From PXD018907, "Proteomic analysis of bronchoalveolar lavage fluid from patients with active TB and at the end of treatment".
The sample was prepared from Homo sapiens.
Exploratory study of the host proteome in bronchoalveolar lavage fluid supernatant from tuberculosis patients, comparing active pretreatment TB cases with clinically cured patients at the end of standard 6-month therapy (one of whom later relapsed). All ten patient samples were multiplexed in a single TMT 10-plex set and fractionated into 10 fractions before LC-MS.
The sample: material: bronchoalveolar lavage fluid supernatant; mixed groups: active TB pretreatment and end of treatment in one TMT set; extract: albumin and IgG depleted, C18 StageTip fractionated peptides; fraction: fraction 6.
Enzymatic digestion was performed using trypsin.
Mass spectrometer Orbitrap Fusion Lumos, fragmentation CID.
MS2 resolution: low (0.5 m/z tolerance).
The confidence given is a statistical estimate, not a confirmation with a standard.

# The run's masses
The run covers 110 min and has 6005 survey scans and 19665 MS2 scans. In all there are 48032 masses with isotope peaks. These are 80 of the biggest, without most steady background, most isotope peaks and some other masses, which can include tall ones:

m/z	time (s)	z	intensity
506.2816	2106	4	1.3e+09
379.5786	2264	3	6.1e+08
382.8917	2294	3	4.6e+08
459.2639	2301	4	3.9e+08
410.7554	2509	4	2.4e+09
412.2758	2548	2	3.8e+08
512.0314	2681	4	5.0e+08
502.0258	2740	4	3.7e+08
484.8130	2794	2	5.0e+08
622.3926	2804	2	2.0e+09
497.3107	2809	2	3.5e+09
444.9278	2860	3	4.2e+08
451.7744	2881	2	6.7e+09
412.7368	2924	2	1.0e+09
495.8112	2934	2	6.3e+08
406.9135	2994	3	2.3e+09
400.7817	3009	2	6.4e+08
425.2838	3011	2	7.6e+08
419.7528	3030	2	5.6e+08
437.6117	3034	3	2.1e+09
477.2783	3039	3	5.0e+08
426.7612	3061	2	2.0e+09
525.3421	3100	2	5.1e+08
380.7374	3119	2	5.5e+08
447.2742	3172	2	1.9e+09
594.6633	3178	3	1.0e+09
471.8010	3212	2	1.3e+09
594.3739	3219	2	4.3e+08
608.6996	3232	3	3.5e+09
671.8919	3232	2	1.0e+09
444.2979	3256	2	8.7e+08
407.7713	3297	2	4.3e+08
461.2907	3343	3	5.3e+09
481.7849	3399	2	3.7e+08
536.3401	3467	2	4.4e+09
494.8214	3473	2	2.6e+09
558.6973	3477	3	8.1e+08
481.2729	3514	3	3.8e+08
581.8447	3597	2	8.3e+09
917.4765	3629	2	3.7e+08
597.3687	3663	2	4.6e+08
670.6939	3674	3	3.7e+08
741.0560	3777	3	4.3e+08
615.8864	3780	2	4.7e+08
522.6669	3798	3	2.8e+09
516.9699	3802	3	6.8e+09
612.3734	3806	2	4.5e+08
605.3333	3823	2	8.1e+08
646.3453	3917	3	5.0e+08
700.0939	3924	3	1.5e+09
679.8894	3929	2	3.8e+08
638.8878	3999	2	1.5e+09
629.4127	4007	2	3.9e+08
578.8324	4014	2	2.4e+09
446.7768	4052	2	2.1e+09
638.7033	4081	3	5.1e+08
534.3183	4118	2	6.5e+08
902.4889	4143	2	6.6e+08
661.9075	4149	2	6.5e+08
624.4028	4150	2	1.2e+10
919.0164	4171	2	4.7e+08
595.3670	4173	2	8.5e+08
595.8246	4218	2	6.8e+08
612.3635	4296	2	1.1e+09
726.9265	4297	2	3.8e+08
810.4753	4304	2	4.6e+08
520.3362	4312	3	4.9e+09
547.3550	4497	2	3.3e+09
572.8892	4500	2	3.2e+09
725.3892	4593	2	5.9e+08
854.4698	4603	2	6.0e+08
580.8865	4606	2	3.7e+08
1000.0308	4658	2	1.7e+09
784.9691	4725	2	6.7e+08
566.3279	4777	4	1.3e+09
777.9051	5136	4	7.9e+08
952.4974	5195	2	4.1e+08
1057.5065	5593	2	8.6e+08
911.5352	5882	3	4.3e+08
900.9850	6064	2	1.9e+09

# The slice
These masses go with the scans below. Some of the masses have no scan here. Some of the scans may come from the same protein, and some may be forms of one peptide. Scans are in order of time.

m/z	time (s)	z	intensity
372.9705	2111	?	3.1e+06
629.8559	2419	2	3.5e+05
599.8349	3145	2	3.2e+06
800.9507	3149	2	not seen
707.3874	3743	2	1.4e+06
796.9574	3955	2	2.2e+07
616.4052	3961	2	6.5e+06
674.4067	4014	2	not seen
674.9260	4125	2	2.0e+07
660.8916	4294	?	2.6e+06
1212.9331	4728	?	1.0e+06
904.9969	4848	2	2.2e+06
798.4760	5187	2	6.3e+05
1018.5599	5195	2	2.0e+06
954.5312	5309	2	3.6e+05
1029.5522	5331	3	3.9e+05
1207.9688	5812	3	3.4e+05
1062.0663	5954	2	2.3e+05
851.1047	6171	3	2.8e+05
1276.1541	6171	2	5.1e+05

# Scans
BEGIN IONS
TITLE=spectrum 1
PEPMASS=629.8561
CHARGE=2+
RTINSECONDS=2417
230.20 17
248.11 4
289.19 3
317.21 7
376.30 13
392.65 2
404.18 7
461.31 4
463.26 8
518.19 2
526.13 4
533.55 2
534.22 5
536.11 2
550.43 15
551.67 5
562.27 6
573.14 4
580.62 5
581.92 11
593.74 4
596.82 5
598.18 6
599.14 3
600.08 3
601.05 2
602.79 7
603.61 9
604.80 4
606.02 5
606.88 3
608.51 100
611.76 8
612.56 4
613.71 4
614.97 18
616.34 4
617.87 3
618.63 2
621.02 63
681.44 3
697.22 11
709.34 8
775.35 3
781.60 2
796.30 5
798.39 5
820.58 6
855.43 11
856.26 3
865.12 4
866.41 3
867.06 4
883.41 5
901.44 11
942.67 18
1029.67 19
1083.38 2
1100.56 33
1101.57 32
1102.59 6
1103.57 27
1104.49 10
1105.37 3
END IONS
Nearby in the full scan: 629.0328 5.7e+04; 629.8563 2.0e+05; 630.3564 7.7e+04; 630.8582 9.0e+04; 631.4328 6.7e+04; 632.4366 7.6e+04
Peptide candidates:
1. (+229.16)-SSGTFSSK(+229.16) (99%)
From: Alpha-2-macroglobulin (A2M, P01023)
Peaks accounted for:
463.26,y2
550.43,y3
697.22,y4
798.39,y5
855.43,y6
942.67,y7
317.21,b1
404.18,b2
461.31,b3
562.27,b4
709.34,b5
796.30,b6
883.41,b7
289.19,a1
376.30,y1 or a2
621.02,precursor-H2O(2+)
856.26,y6 M+1

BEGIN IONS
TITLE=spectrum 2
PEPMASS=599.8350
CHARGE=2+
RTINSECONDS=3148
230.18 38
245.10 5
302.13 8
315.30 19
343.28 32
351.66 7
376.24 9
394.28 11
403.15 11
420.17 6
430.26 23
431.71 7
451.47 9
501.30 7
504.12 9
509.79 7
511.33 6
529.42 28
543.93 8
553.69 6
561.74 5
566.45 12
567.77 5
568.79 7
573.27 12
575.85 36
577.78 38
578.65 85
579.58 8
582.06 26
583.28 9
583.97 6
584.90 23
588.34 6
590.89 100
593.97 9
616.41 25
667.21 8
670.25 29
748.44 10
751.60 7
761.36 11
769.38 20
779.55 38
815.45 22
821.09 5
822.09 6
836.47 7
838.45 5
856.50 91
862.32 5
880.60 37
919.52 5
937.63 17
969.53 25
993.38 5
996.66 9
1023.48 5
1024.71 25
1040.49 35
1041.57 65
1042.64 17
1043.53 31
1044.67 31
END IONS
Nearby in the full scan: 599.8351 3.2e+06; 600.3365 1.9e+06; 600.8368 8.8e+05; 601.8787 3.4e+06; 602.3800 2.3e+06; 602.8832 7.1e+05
Peptide candidates:
1. (+229.16)-LSVSYTGSR (99%)
From: Alpha-2-macroglobulin (A2M, P01023)
Peaks accounted for:
670.25,y6
769.38,y7
856.50,y8
343.28,b1
430.26,b2
529.42,b3
616.41,b4
779.55,b5
880.60,b6
937.63,b7
1024.71,b8
245.10,y2-NH3
302.13,y3-NH3
838.45,y8-H2O
511.33,b3-H2O
919.52,b7-H2O
315.30,a1
501.30,a3
996.66,a8
590.89,precursor-H2O(2+)

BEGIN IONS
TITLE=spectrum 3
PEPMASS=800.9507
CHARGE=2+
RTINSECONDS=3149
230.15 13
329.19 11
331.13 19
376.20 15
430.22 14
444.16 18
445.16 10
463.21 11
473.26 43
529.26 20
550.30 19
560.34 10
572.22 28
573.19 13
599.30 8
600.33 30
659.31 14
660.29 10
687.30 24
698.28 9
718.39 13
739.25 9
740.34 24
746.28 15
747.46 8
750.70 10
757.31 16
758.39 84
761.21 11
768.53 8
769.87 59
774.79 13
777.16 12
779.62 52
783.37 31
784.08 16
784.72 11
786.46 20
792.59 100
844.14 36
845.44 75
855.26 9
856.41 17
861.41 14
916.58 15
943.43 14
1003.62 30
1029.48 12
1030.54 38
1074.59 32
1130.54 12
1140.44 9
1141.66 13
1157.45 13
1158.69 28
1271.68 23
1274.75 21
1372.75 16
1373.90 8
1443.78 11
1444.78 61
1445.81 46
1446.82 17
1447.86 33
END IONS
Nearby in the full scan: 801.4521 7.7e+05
Relative to scan 1, the neutral mass is about 342.19 Da heavier. The peaks in common include that scan's y2, y3 and y6. Moved by the same mass: that scan's b1 to 659.31 (b4 here), b2 to 746.28 (b5 here).
Peptide candidates:
1. (+229.16)-TIQSSGTFSSK(+229.16) (99%)
From: Alpha-2-macroglobulin (A2M, P01023)
Peaks accounted for:
376.20,y1
463.21,y2
550.30,y3
855.26,y6
1029.48,y8
1157.45,y9
331.13,b1
444.16,b2
572.22,b3
659.31,b4
746.28,b5
1140.44,y9-NH3
786.46,b6-NH3
573.19,b3 M+1
747.46,b5 M+1

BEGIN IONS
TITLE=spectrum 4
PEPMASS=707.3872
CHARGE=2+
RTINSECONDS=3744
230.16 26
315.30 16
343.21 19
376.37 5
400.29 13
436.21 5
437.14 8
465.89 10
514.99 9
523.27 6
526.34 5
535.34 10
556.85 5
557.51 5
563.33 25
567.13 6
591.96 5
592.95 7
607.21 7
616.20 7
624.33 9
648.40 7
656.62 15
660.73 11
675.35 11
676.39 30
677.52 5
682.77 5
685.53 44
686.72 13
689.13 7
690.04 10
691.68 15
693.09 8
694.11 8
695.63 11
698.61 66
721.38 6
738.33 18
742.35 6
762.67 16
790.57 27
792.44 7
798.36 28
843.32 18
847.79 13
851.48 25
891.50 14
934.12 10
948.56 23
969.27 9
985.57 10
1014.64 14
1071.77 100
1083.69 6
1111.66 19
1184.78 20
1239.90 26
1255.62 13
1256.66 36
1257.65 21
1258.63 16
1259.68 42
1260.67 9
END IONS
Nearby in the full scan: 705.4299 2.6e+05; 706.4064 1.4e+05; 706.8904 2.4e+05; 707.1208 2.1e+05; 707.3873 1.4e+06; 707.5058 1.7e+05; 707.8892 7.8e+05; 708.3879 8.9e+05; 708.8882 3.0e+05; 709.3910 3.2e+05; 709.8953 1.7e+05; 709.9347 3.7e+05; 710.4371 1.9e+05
Peptide candidates:
1. (+229.16)-IGYLNTGYQR (99%)
From: Alpha-2-macroglobulin (A2M, P01023)
Peaks accounted for:
523.27,y4
624.33,y5
738.33,y6
851.48,y7
1014.64,y8
1071.77,y9
343.21,b1
400.29,b2
563.33,b3
676.39,b4
790.57,b5
891.50,b6
948.56,b7
1111.66,b8
1239.90,b9
607.21,y5-NH3
721.38,y6-NH3
315.30,a1
535.34,a3
648.40,a4
1083.69,a8
698.61,precursor-H2O(2+)
677.52,b4 M+1

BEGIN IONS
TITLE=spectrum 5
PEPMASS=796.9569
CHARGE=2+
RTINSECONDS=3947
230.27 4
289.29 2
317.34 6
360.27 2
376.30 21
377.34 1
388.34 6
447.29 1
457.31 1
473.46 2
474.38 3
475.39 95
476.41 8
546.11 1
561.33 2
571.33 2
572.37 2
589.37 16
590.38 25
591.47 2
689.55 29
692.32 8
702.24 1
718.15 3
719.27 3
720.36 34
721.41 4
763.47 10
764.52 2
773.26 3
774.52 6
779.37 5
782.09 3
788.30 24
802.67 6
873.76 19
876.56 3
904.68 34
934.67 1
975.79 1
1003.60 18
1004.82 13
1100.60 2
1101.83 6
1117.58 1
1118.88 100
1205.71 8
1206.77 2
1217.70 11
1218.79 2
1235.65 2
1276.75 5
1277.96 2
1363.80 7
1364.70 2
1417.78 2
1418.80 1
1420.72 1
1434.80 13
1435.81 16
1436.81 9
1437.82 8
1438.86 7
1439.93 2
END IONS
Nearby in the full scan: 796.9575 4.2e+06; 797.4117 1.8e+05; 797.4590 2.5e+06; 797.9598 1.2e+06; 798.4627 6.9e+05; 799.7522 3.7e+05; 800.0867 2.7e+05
Peptide candidates:
1. (+229.16)-SASNMAIVDVK(+229.16) (99%)
From: Alpha-2-macroglobulin (A2M, P01023)
Peaks accounted for:
376.30,y1
590.38,y3
689.55,y4
802.67,y5
873.76,y6
1118.88,y8
1205.71,y9
1276.75,y10
317.34,b1
388.34,b2
589.37,b4
720.36,b5
904.68,b7
1003.60,b8
1217.70,b10
774.52,b6-NH3
360.27,a2
692.32,a5
763.47,a6
876.56,a7
475.39,y2 or b3
788.30,precursor-H2O(2+)
377.34,y1 M+1
591.47,y3 M+1
721.41,b5 M+1
1206.77,y9 M+1
1218.79,b10 M+1

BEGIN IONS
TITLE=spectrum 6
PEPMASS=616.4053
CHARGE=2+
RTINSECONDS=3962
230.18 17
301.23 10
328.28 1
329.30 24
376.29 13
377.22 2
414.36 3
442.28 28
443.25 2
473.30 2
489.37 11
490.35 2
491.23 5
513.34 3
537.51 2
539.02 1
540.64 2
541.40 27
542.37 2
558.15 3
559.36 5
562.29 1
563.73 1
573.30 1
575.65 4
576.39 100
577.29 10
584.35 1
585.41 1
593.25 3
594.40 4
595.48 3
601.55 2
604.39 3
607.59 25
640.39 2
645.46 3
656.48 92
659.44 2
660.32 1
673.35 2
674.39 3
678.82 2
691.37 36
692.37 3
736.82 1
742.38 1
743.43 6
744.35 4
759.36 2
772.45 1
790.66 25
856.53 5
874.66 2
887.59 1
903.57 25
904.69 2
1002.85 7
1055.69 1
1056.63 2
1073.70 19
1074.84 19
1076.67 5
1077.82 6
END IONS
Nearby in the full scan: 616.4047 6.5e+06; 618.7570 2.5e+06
Peptide candidates:
1. (+229.16)-VIVN(+0.98)SLK(+229.16) (99%)
From: Acid ceramidase (ASAH1, Q13510)
Peaks accounted for:
376.29,y1
489.37,y2
576.39,y3
691.37,y4
790.66,y5
903.57,y6
329.30,b1
442.28,b2
541.40,b3
656.48,b4
743.43,b5
856.53,b6
559.36,y3-NH3
674.39,y4-NH3
301.23,a1
414.36,a2
513.34,a3
607.59,precursor-H2O(2+)
377.22,y1 M+1
443.25,b2 M+1
490.35,y2 M+1
542.37,b3 M+1
577.29,y3 M+1
692.37,y4 M+1
904.69,y6 M+1

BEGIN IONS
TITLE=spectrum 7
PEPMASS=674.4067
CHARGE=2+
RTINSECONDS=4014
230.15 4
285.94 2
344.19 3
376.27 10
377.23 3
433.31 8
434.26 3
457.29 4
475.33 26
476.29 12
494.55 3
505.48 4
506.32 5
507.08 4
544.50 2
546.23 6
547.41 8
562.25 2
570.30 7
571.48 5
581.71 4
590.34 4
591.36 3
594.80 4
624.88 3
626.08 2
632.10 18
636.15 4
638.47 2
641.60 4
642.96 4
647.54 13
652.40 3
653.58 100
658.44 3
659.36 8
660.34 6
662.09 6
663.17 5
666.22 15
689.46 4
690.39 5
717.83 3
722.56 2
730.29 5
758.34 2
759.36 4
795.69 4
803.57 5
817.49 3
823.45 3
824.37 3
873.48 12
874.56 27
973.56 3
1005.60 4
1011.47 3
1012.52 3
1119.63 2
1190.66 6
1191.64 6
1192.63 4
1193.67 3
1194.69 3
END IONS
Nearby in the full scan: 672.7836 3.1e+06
Relative to scan 5, this peptide measures about 245.10 Da lighter. Shared peaks include scan 5's y1, y3 and y4. Moved by the same mass: that scan's b4 to 344.19 (b1 here), b7 to 659.36 (b4 here), b8 to 758.34 (b5 here).
Peptide candidates:
1. (+229.16)-NMAIVDVK(+229.16) (99%)
From: Alpha-2-macroglobulin (A2M, P01023)
Peaks accounted for:
376.27,y1
590.34,y3
689.46,y4
344.19,b1
546.23,b3
659.36,b4
758.34,b5
475.33,y2 or b2
873.48,b6 or y6
666.22,precursor-NH3(2+)
377.23,y1 M+1

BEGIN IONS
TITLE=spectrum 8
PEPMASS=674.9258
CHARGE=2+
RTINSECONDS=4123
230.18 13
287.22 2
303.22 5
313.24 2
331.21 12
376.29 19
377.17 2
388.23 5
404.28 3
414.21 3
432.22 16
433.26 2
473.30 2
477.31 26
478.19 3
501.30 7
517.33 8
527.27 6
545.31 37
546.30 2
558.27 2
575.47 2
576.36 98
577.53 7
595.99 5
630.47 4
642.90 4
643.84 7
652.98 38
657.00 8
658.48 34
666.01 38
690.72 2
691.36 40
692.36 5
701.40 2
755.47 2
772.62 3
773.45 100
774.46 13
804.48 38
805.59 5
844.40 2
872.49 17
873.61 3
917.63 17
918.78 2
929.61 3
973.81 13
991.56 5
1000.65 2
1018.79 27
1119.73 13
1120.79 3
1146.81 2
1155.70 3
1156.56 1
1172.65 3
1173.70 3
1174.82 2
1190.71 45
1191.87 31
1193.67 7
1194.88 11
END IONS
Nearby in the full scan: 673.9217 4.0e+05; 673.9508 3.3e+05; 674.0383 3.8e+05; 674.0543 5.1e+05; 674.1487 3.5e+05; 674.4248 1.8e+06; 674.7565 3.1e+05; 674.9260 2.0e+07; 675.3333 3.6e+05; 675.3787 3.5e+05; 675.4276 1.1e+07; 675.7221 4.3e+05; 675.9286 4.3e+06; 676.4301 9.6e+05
Peptide candidates:
1. (+229.16)-TTLIDVTK(+229.16) (99%)
From: Acid ceramidase (ASAH1, Q13510) (or a close relative)
Peaks accounted for:
376.29,y1
477.31,y2
576.36,y3
691.36,y4
804.48,y5
917.63,y6
1018.79,y7
331.21,b1
432.22,b2
545.31,b3
658.48,b4
773.45,b5
872.49,b6
1000.65,y7-H2O
414.21,b2-H2O
527.27,b3-H2O
755.47,b5-H2O
303.22,a1
404.28,a2
517.33,a3
630.47,a4
666.01,precursor-H2O(2+)
377.17,y1 M+1
433.26,b2 M+1
478.19,y2 M+1
546.30,b3 M+1
577.53,y3 M+1
692.36,y4 M+1
774.46,b5 M+1
805.59,y5 M+1
873.61,b6 M+1
918.78,y6 M+1

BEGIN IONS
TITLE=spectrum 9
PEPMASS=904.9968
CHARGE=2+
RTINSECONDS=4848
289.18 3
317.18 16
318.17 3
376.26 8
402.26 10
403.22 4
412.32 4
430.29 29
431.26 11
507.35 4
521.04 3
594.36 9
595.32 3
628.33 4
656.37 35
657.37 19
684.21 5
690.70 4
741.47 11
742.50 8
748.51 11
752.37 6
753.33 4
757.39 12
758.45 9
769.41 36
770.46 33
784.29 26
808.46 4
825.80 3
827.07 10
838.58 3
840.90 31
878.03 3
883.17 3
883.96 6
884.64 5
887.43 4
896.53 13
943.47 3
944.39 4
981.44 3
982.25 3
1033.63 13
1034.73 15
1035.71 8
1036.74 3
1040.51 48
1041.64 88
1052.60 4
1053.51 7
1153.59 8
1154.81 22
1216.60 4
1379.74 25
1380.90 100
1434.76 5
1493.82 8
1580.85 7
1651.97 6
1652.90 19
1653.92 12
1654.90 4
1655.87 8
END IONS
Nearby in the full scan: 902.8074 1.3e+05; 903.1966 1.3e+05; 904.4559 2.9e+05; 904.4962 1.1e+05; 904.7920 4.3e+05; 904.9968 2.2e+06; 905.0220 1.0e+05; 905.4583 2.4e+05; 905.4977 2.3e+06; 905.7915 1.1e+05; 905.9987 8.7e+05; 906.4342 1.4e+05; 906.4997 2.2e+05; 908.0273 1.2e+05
Peptide candidates:
1. (+229.16)-SLPELPGEYSMK(+229.16) (99%)
From: Alpha-2-macroglobulin (A2M, P01023)
Peaks accounted for:
376.26,y1
507.35,y2
594.36,y3
757.39,y4
943.47,y6
1040.51,y7
1153.59,y8
1379.74,y10
317.18,b1
430.29,b2
656.37,b4
769.41,b5
1052.60,b8
412.32,b2-H2O
289.18,a1
402.26,a2
628.33,a4
741.47,a5
838.58,a6
431.26,b2 M+1
595.32,y3 M+1
657.37,b4 M+1

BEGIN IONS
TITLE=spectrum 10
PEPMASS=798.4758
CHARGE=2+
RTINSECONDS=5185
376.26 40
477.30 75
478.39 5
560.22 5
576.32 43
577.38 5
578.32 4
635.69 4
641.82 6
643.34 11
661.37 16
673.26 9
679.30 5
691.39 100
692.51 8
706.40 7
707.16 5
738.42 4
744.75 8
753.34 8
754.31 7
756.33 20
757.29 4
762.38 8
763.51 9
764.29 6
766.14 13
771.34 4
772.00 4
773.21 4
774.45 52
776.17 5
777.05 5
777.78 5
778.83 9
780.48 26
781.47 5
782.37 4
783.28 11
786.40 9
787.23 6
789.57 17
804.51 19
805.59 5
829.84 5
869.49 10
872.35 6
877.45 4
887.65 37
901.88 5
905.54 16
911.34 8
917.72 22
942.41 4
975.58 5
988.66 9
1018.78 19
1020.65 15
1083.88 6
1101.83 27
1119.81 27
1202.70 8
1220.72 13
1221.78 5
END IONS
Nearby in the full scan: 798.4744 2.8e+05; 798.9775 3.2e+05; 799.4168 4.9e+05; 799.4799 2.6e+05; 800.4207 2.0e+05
Compared with scan 8, this peptide measures about 247.10 Da heavier. Recurring here: that scan's y1, y3, y4, y5, y6 and y7. Moved by the same mass: scan 8's b2 to 679.30 (b6 here), b4 to 905.54 (b8 here), b5 to 1020.65 (b9 here).
Peptide candidates:
1. LTVYTTLIDVTK(+229.16) (99%)
From: Acid ceramidase (ASAH1, Q13510)
Peaks accounted for:
376.26,y1
576.32,y3
691.39,y4
804.51,y5
917.72,y6
1018.78,y7
679.30,b6
905.54,b8
1020.65,b9
1220.72,b11
786.40,y5-H2O
661.37,b6-H2O
774.45,b7-H2O
887.65,b8-H2O
1202.70,b11-H2O
477.30,b4 or y2
1101.83,b10-H2O or y8-H2O
1119.81,y8 or b10
789.57,precursor-H2O(2+)
577.38,y3 M+1
692.51,y4 M+1
805.59,y5 M+1
1221.78,b11 M+1

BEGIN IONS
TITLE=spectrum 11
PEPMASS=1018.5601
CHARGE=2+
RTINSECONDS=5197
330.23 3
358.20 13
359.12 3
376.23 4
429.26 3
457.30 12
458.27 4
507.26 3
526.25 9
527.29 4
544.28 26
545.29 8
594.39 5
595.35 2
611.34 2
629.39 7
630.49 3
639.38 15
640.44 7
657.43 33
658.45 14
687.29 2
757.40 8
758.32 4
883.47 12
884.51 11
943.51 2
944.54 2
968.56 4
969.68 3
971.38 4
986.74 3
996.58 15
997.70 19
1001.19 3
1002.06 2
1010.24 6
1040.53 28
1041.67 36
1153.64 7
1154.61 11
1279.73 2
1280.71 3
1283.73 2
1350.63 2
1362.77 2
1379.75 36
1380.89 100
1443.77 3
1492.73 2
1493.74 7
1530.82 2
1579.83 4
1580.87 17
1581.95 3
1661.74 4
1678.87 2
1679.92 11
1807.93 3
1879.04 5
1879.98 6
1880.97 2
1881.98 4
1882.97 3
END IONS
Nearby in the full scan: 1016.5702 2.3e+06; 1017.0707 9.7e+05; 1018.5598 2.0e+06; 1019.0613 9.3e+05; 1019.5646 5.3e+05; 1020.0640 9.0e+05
Compared with scan 9, this peptide measures about 227.13 Da heavier. Recurring here: scan 9's y1, y2, y3, y4, y6, y7, y8 and y10. Shifted by that mass: scan 9's b1 to 544.28 (b3 here), b2 to 657.43 (b4 here), b4 to 883.47 (b6 here), b5 to 996.58 (b7 here), b8 to 1279.73 (b10 here).
Peptide candidates:
1. (+229.16)-QVSLPELPGEYSMK(+229.16) (99%)
From: Alpha-2-macroglobulin (A2M, P01023)
Peaks accounted for:
376.23,y1
507.26,y2
594.39,y3
757.40,y4
943.51,y6
1040.53,y7
1153.64,y8
1379.75,y10
1492.73,y11
1579.83,y12
1678.87,y13
358.20,b1
457.30,b2
544.28,b3
657.43,b4
883.47,b6
996.58,b7
1279.73,b10
1362.77,y10-NH3
526.25,b3-H2O
639.38,b4-H2O
330.23,a1
429.26,a2
629.39,a4
968.56,a7
359.12,b1 M+1
458.27,b2 M+1
545.29,b3 M+1
595.35,y3 M+1
658.45,b4 M+1
758.32,y4 M+1

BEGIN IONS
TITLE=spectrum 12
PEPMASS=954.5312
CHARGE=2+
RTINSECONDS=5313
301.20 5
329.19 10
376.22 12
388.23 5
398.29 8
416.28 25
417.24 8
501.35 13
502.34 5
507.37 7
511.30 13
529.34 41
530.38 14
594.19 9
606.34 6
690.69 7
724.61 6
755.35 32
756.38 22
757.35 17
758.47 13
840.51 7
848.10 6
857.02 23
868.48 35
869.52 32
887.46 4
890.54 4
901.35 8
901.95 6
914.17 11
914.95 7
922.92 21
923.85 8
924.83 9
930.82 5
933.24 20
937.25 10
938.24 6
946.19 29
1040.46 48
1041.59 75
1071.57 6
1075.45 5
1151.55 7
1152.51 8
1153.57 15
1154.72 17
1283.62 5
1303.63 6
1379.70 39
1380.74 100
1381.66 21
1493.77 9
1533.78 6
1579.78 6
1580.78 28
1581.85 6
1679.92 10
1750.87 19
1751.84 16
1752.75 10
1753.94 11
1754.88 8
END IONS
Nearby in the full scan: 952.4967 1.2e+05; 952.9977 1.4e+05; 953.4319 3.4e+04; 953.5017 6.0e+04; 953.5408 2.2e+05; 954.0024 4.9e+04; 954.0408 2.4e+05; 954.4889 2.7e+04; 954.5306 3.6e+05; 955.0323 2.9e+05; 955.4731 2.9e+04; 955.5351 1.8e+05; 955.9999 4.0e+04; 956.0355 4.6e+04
Relative to scan 9, this peptide measures about 99.07 Da heavier. Recurring here: scan 9's y1, y2, y3, y4, y7, y8 and y10. Shifted by that mass: that scan's b1 to 416.28 (b2 here), b2 to 529.34 (b3 here), b4 to 755.35 (b5 here), b5 to 868.48 (b6 here), b8 to 1151.55 (b9 here).
Peptide candidates:
1. (+229.16)-VSLPELPGEYSMK(+229.16) (99%)
From: Alpha-2-macroglobulin (A2M, P01023)
Peaks accounted for:
376.22,y1
507.37,y2
594.19,y3
757.35,y4
1040.46,y7
1153.57,y8
1379.70,y10
1579.78,y12
329.19,b1
416.28,b2
529.34,b3
755.35,b5
868.48,b6
1151.55,b9
398.29,b2-H2O
511.30,b3-H2O
301.20,a1
388.23,a2
501.35,a3
840.51,a6
417.24,b2 M+1
530.38,b3 M+1

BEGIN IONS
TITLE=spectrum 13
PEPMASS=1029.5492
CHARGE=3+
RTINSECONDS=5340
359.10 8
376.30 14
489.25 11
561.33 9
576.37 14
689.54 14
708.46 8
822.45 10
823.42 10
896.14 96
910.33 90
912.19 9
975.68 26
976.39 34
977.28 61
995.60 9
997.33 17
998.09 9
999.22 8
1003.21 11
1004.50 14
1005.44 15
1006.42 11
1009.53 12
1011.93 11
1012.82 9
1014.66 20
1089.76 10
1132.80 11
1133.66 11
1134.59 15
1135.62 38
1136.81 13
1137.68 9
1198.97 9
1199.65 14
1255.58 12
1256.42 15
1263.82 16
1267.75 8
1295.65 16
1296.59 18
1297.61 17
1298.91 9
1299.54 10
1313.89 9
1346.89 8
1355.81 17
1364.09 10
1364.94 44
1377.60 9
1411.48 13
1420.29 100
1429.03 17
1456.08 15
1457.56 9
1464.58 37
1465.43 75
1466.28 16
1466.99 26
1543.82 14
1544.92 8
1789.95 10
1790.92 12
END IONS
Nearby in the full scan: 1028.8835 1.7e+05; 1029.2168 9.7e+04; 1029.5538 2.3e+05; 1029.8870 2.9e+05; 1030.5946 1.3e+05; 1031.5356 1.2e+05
Peptide candidates: no reliable match

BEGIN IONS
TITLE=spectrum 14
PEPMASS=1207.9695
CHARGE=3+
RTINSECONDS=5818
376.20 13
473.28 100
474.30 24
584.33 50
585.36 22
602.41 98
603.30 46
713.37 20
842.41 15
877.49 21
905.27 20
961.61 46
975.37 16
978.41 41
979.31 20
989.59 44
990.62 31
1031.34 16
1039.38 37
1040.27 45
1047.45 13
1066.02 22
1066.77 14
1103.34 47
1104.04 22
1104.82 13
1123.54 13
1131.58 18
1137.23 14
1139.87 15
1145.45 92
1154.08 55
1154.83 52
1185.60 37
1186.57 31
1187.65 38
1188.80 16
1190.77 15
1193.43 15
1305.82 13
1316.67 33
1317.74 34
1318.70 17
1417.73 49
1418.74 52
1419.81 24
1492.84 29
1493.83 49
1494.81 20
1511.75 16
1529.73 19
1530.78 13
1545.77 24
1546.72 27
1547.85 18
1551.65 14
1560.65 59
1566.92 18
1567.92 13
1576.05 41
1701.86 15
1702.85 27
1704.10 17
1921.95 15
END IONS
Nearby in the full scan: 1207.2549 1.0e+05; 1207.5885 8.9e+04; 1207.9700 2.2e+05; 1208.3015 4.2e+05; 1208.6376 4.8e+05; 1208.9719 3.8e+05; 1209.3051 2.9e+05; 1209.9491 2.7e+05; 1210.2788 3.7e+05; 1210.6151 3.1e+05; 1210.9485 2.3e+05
Peptide candidates:
1. YNILPEK(+229.16)EEFPFALGVQTLPQTC(+57.02)DEPK(+229.16) (90%)
From: Alpha-2-macroglobulin (A2M, P01023)
Peaks accounted for:
376.20,y1
473.28,y2
602.41,y3
877.49,y5
978.41,y6
1316.67,y9
1417.73,y10
1545.77,y11
1701.86,y13
1066.02,y17(2+)
1511.75,y22(2+)
1040.27,y23(3+)
1492.84,b10
989.59,b15(2+)
1039.38,b16(2+)
1103.34,b17(2+)
1154.08,b18(2+)
1185.60,y8-H2O
842.41,y13-H2O(2+)
713.37,b6-NH3
1317.74,a9
584.33,b5-NH3 or y3-H2O
474.30,y2 M+1
603.30,y3 M+1
979.31,y6 M+1
1186.57,y8-H2O M+1
1418.74,y10 M+1
1546.72,y11 M+1

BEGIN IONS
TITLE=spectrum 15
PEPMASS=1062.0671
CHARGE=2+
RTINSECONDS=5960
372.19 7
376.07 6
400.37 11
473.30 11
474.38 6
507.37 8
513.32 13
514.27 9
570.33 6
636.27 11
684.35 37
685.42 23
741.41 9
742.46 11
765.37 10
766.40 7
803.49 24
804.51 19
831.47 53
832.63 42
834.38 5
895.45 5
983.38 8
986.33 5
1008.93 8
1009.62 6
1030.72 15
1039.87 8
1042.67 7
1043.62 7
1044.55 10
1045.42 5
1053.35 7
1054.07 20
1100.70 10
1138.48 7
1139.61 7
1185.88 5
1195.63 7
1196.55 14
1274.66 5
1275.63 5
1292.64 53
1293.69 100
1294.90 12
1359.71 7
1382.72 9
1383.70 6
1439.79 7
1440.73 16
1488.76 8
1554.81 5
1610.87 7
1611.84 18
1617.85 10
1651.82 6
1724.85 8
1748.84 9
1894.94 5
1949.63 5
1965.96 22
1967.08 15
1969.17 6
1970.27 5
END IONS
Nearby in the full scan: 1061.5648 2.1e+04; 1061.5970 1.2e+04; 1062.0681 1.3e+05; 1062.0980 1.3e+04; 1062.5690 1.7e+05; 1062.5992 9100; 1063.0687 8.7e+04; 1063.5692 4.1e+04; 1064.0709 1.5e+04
Peptide candidates:
1. (+229.16)-GLLGNFPGPFEEEMK(+229.16) (99%)
From: Acid ceramidase (ASAH1, Q13510)
Peaks accounted for:
507.37,y2
636.27,y3
765.37,y4
1138.48,y7
1195.63,y8
1292.64,y9
1439.79,y10
1610.87,y12
400.37,b2
513.32,b3
570.33,b4
684.35,b5
831.47,b6
1274.66,y9-H2O
372.19,a2
803.49,a6
766.40,y4 M+1

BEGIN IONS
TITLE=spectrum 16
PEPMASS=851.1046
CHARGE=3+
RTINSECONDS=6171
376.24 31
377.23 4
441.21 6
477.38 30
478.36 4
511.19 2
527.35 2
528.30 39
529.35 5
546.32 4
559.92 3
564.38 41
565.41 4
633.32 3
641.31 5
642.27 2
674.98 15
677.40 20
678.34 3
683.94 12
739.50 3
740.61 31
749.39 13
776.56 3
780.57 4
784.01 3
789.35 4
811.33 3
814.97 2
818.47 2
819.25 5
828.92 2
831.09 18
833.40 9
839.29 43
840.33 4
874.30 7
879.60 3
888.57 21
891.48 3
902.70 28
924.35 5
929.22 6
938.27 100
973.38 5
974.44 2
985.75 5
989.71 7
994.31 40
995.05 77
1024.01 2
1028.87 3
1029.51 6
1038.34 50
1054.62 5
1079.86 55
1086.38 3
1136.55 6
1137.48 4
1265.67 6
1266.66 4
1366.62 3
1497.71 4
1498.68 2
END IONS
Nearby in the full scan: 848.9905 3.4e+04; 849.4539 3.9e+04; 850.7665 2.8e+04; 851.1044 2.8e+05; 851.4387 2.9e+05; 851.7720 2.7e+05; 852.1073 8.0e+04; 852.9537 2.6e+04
Peptide candidates:
1. (+229.16)-TSQENISFETMYDVLSTK(+229.16) (99%)
From: Acid ceramidase (ASAH1, Q13510)
Peaks accounted for:
376.24,y1
477.38,y2
564.38,y3
677.40,y4
776.56,y5
891.48,y6
1054.62,y7
789.35,b5
1136.55,b8
1265.67,b9
633.32,b9(2+)
1366.62,b10
683.94,b10(2+)
1497.71,b11
749.39,b11(2+)
831.09,b12(2+)
888.57,b13(2+)
938.27,b14(2+)
994.31,b15(2+)
1038.34,b16(2+)
674.98,b10-H2O(2+)
740.61,b11-H2O(2+)
1079.86,b17-H2O(2+)
528.30,b3-H2O or y7(2+)
377.23,y1 M+1
478.36,y2 M+1
565.41,y3 M+1
678.34,y4 M+1
1137.48,b8 M+1
1266.66,b9 M+1
1498.68,b11 M+1

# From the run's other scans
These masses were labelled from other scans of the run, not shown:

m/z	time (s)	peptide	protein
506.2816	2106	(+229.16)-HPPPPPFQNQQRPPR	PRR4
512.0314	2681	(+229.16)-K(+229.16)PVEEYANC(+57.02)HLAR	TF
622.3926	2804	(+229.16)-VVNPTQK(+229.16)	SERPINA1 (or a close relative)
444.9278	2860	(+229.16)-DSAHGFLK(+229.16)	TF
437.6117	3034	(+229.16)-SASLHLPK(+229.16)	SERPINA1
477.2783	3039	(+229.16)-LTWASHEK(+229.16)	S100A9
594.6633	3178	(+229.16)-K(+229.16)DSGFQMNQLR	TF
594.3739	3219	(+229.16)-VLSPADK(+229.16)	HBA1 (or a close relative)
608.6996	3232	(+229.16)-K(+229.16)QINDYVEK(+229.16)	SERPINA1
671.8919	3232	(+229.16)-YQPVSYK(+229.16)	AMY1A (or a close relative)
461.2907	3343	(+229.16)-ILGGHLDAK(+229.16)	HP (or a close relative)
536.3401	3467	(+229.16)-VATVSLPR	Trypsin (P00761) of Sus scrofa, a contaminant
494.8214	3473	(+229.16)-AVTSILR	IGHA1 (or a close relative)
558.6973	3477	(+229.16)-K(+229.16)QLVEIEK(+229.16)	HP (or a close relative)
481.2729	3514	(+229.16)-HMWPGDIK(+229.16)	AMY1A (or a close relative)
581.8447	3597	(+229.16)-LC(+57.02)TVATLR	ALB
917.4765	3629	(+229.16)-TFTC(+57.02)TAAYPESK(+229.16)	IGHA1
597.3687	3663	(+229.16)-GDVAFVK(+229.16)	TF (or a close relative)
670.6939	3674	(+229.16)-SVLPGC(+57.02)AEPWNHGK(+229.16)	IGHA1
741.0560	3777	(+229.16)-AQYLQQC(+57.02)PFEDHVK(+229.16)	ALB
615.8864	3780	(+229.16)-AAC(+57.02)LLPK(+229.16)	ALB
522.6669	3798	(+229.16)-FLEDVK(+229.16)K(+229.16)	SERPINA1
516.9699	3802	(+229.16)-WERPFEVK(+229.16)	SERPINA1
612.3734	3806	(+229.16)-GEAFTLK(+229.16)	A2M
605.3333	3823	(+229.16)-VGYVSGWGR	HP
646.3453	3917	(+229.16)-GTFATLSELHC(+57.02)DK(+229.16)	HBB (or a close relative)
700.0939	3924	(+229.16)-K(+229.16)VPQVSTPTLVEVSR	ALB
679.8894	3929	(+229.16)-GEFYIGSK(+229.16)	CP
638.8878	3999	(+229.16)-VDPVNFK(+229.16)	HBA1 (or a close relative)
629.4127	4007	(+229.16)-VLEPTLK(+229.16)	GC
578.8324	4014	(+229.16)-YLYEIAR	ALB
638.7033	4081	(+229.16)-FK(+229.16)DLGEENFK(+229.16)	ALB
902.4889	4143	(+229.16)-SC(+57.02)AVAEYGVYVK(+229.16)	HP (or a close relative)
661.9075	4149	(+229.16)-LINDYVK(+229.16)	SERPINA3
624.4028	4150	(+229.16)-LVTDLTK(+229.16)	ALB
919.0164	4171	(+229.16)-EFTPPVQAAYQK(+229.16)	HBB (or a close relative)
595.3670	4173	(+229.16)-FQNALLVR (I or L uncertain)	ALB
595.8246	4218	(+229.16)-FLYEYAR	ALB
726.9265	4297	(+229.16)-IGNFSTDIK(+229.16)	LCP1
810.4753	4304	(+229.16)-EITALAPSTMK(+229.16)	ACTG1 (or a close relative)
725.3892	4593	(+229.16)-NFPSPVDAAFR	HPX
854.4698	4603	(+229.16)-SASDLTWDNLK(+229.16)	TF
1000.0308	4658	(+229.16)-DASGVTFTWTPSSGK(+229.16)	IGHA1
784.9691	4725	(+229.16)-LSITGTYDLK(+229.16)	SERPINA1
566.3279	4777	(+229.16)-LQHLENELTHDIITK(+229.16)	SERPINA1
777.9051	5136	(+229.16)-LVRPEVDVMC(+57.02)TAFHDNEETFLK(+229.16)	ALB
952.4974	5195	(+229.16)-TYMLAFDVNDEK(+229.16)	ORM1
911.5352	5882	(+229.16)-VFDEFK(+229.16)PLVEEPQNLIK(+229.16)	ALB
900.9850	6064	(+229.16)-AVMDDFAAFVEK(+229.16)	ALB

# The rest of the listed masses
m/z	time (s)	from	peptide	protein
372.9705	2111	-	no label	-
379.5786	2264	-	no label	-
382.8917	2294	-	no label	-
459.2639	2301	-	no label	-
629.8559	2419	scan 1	(+229.16)-SSGTFSSK(+229.16)	A2M
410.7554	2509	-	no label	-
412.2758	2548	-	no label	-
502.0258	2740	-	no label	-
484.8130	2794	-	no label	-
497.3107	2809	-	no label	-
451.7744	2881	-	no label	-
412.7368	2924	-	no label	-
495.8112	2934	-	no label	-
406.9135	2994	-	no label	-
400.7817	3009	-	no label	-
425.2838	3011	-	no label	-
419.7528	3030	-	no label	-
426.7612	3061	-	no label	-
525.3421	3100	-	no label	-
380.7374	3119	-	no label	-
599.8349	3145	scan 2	(+229.16)-LSVSYTGSR	A2M
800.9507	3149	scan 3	(+229.16)-TIQSSGTFSSK(+229.16)	A2M
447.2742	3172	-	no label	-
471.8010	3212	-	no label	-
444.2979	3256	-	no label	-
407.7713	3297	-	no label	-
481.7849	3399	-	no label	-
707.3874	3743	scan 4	(+229.16)-IGYLNTGYQR	A2M
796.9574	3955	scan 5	(+229.16)-SASNMAIVDVK(+229.16)	A2M
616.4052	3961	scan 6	(+229.16)-VIVN(+0.98)SLK(+229.16)	ASAH1
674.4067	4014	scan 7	(+229.16)-NMAIVDVK(+229.16)	A2M
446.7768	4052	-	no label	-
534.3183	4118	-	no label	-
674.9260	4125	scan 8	(+229.16)-TTLIDVTK(+229.16)	ASAH1 (or a close relative)
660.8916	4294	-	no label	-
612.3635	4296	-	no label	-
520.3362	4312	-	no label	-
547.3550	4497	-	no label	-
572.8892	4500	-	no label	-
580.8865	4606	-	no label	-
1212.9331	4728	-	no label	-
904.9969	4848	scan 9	(+229.16)-SLPELPGEYSMK(+229.16)	A2M
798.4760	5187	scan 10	LTVYTTLIDVTK(+229.16)	ASAH1
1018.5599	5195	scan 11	(+229.16)-QVSLPELPGEYSMK(+229.16)	A2M
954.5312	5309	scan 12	(+229.16)-VSLPELPGEYSMK(+229.16)	A2M
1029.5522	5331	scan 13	no label	-
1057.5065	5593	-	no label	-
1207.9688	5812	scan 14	YNILPEK(+229.16)EEFPFALGVQTLPQTC(+57.02)DEPK(+229.16)	A2M
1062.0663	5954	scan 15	(+229.16)-GLLGNFPGPFEEEMK(+229.16)	ASAH1
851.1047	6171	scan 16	(+229.16)-TSQENISFETMYDVLSTK(+229.16)	ASAH1
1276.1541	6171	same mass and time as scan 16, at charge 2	(+229.16)-TSQENISFETMYDVLSTK(+229.16)	ASAH1

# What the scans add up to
- Scans 1, 2, 3, 4, 5, 7, 9, 11, 12 and 14: 10 peptides of Alpha-2-macroglobulin (A2M, P01023). These scans cover residues 1005-1014, 1279-1289, 1302-1315, 1330-1356 and 1365-1384 of its 1474 residues.
- Scans 6, 8, 10, 15 and 16: 5 peptides of Acid ceramidase (ASAH1, Q13510). These scans cover residues 75-81, 103-117, 344-361 and 367-378 of its 395 residues. 1 of the peptides could also come from a close relative.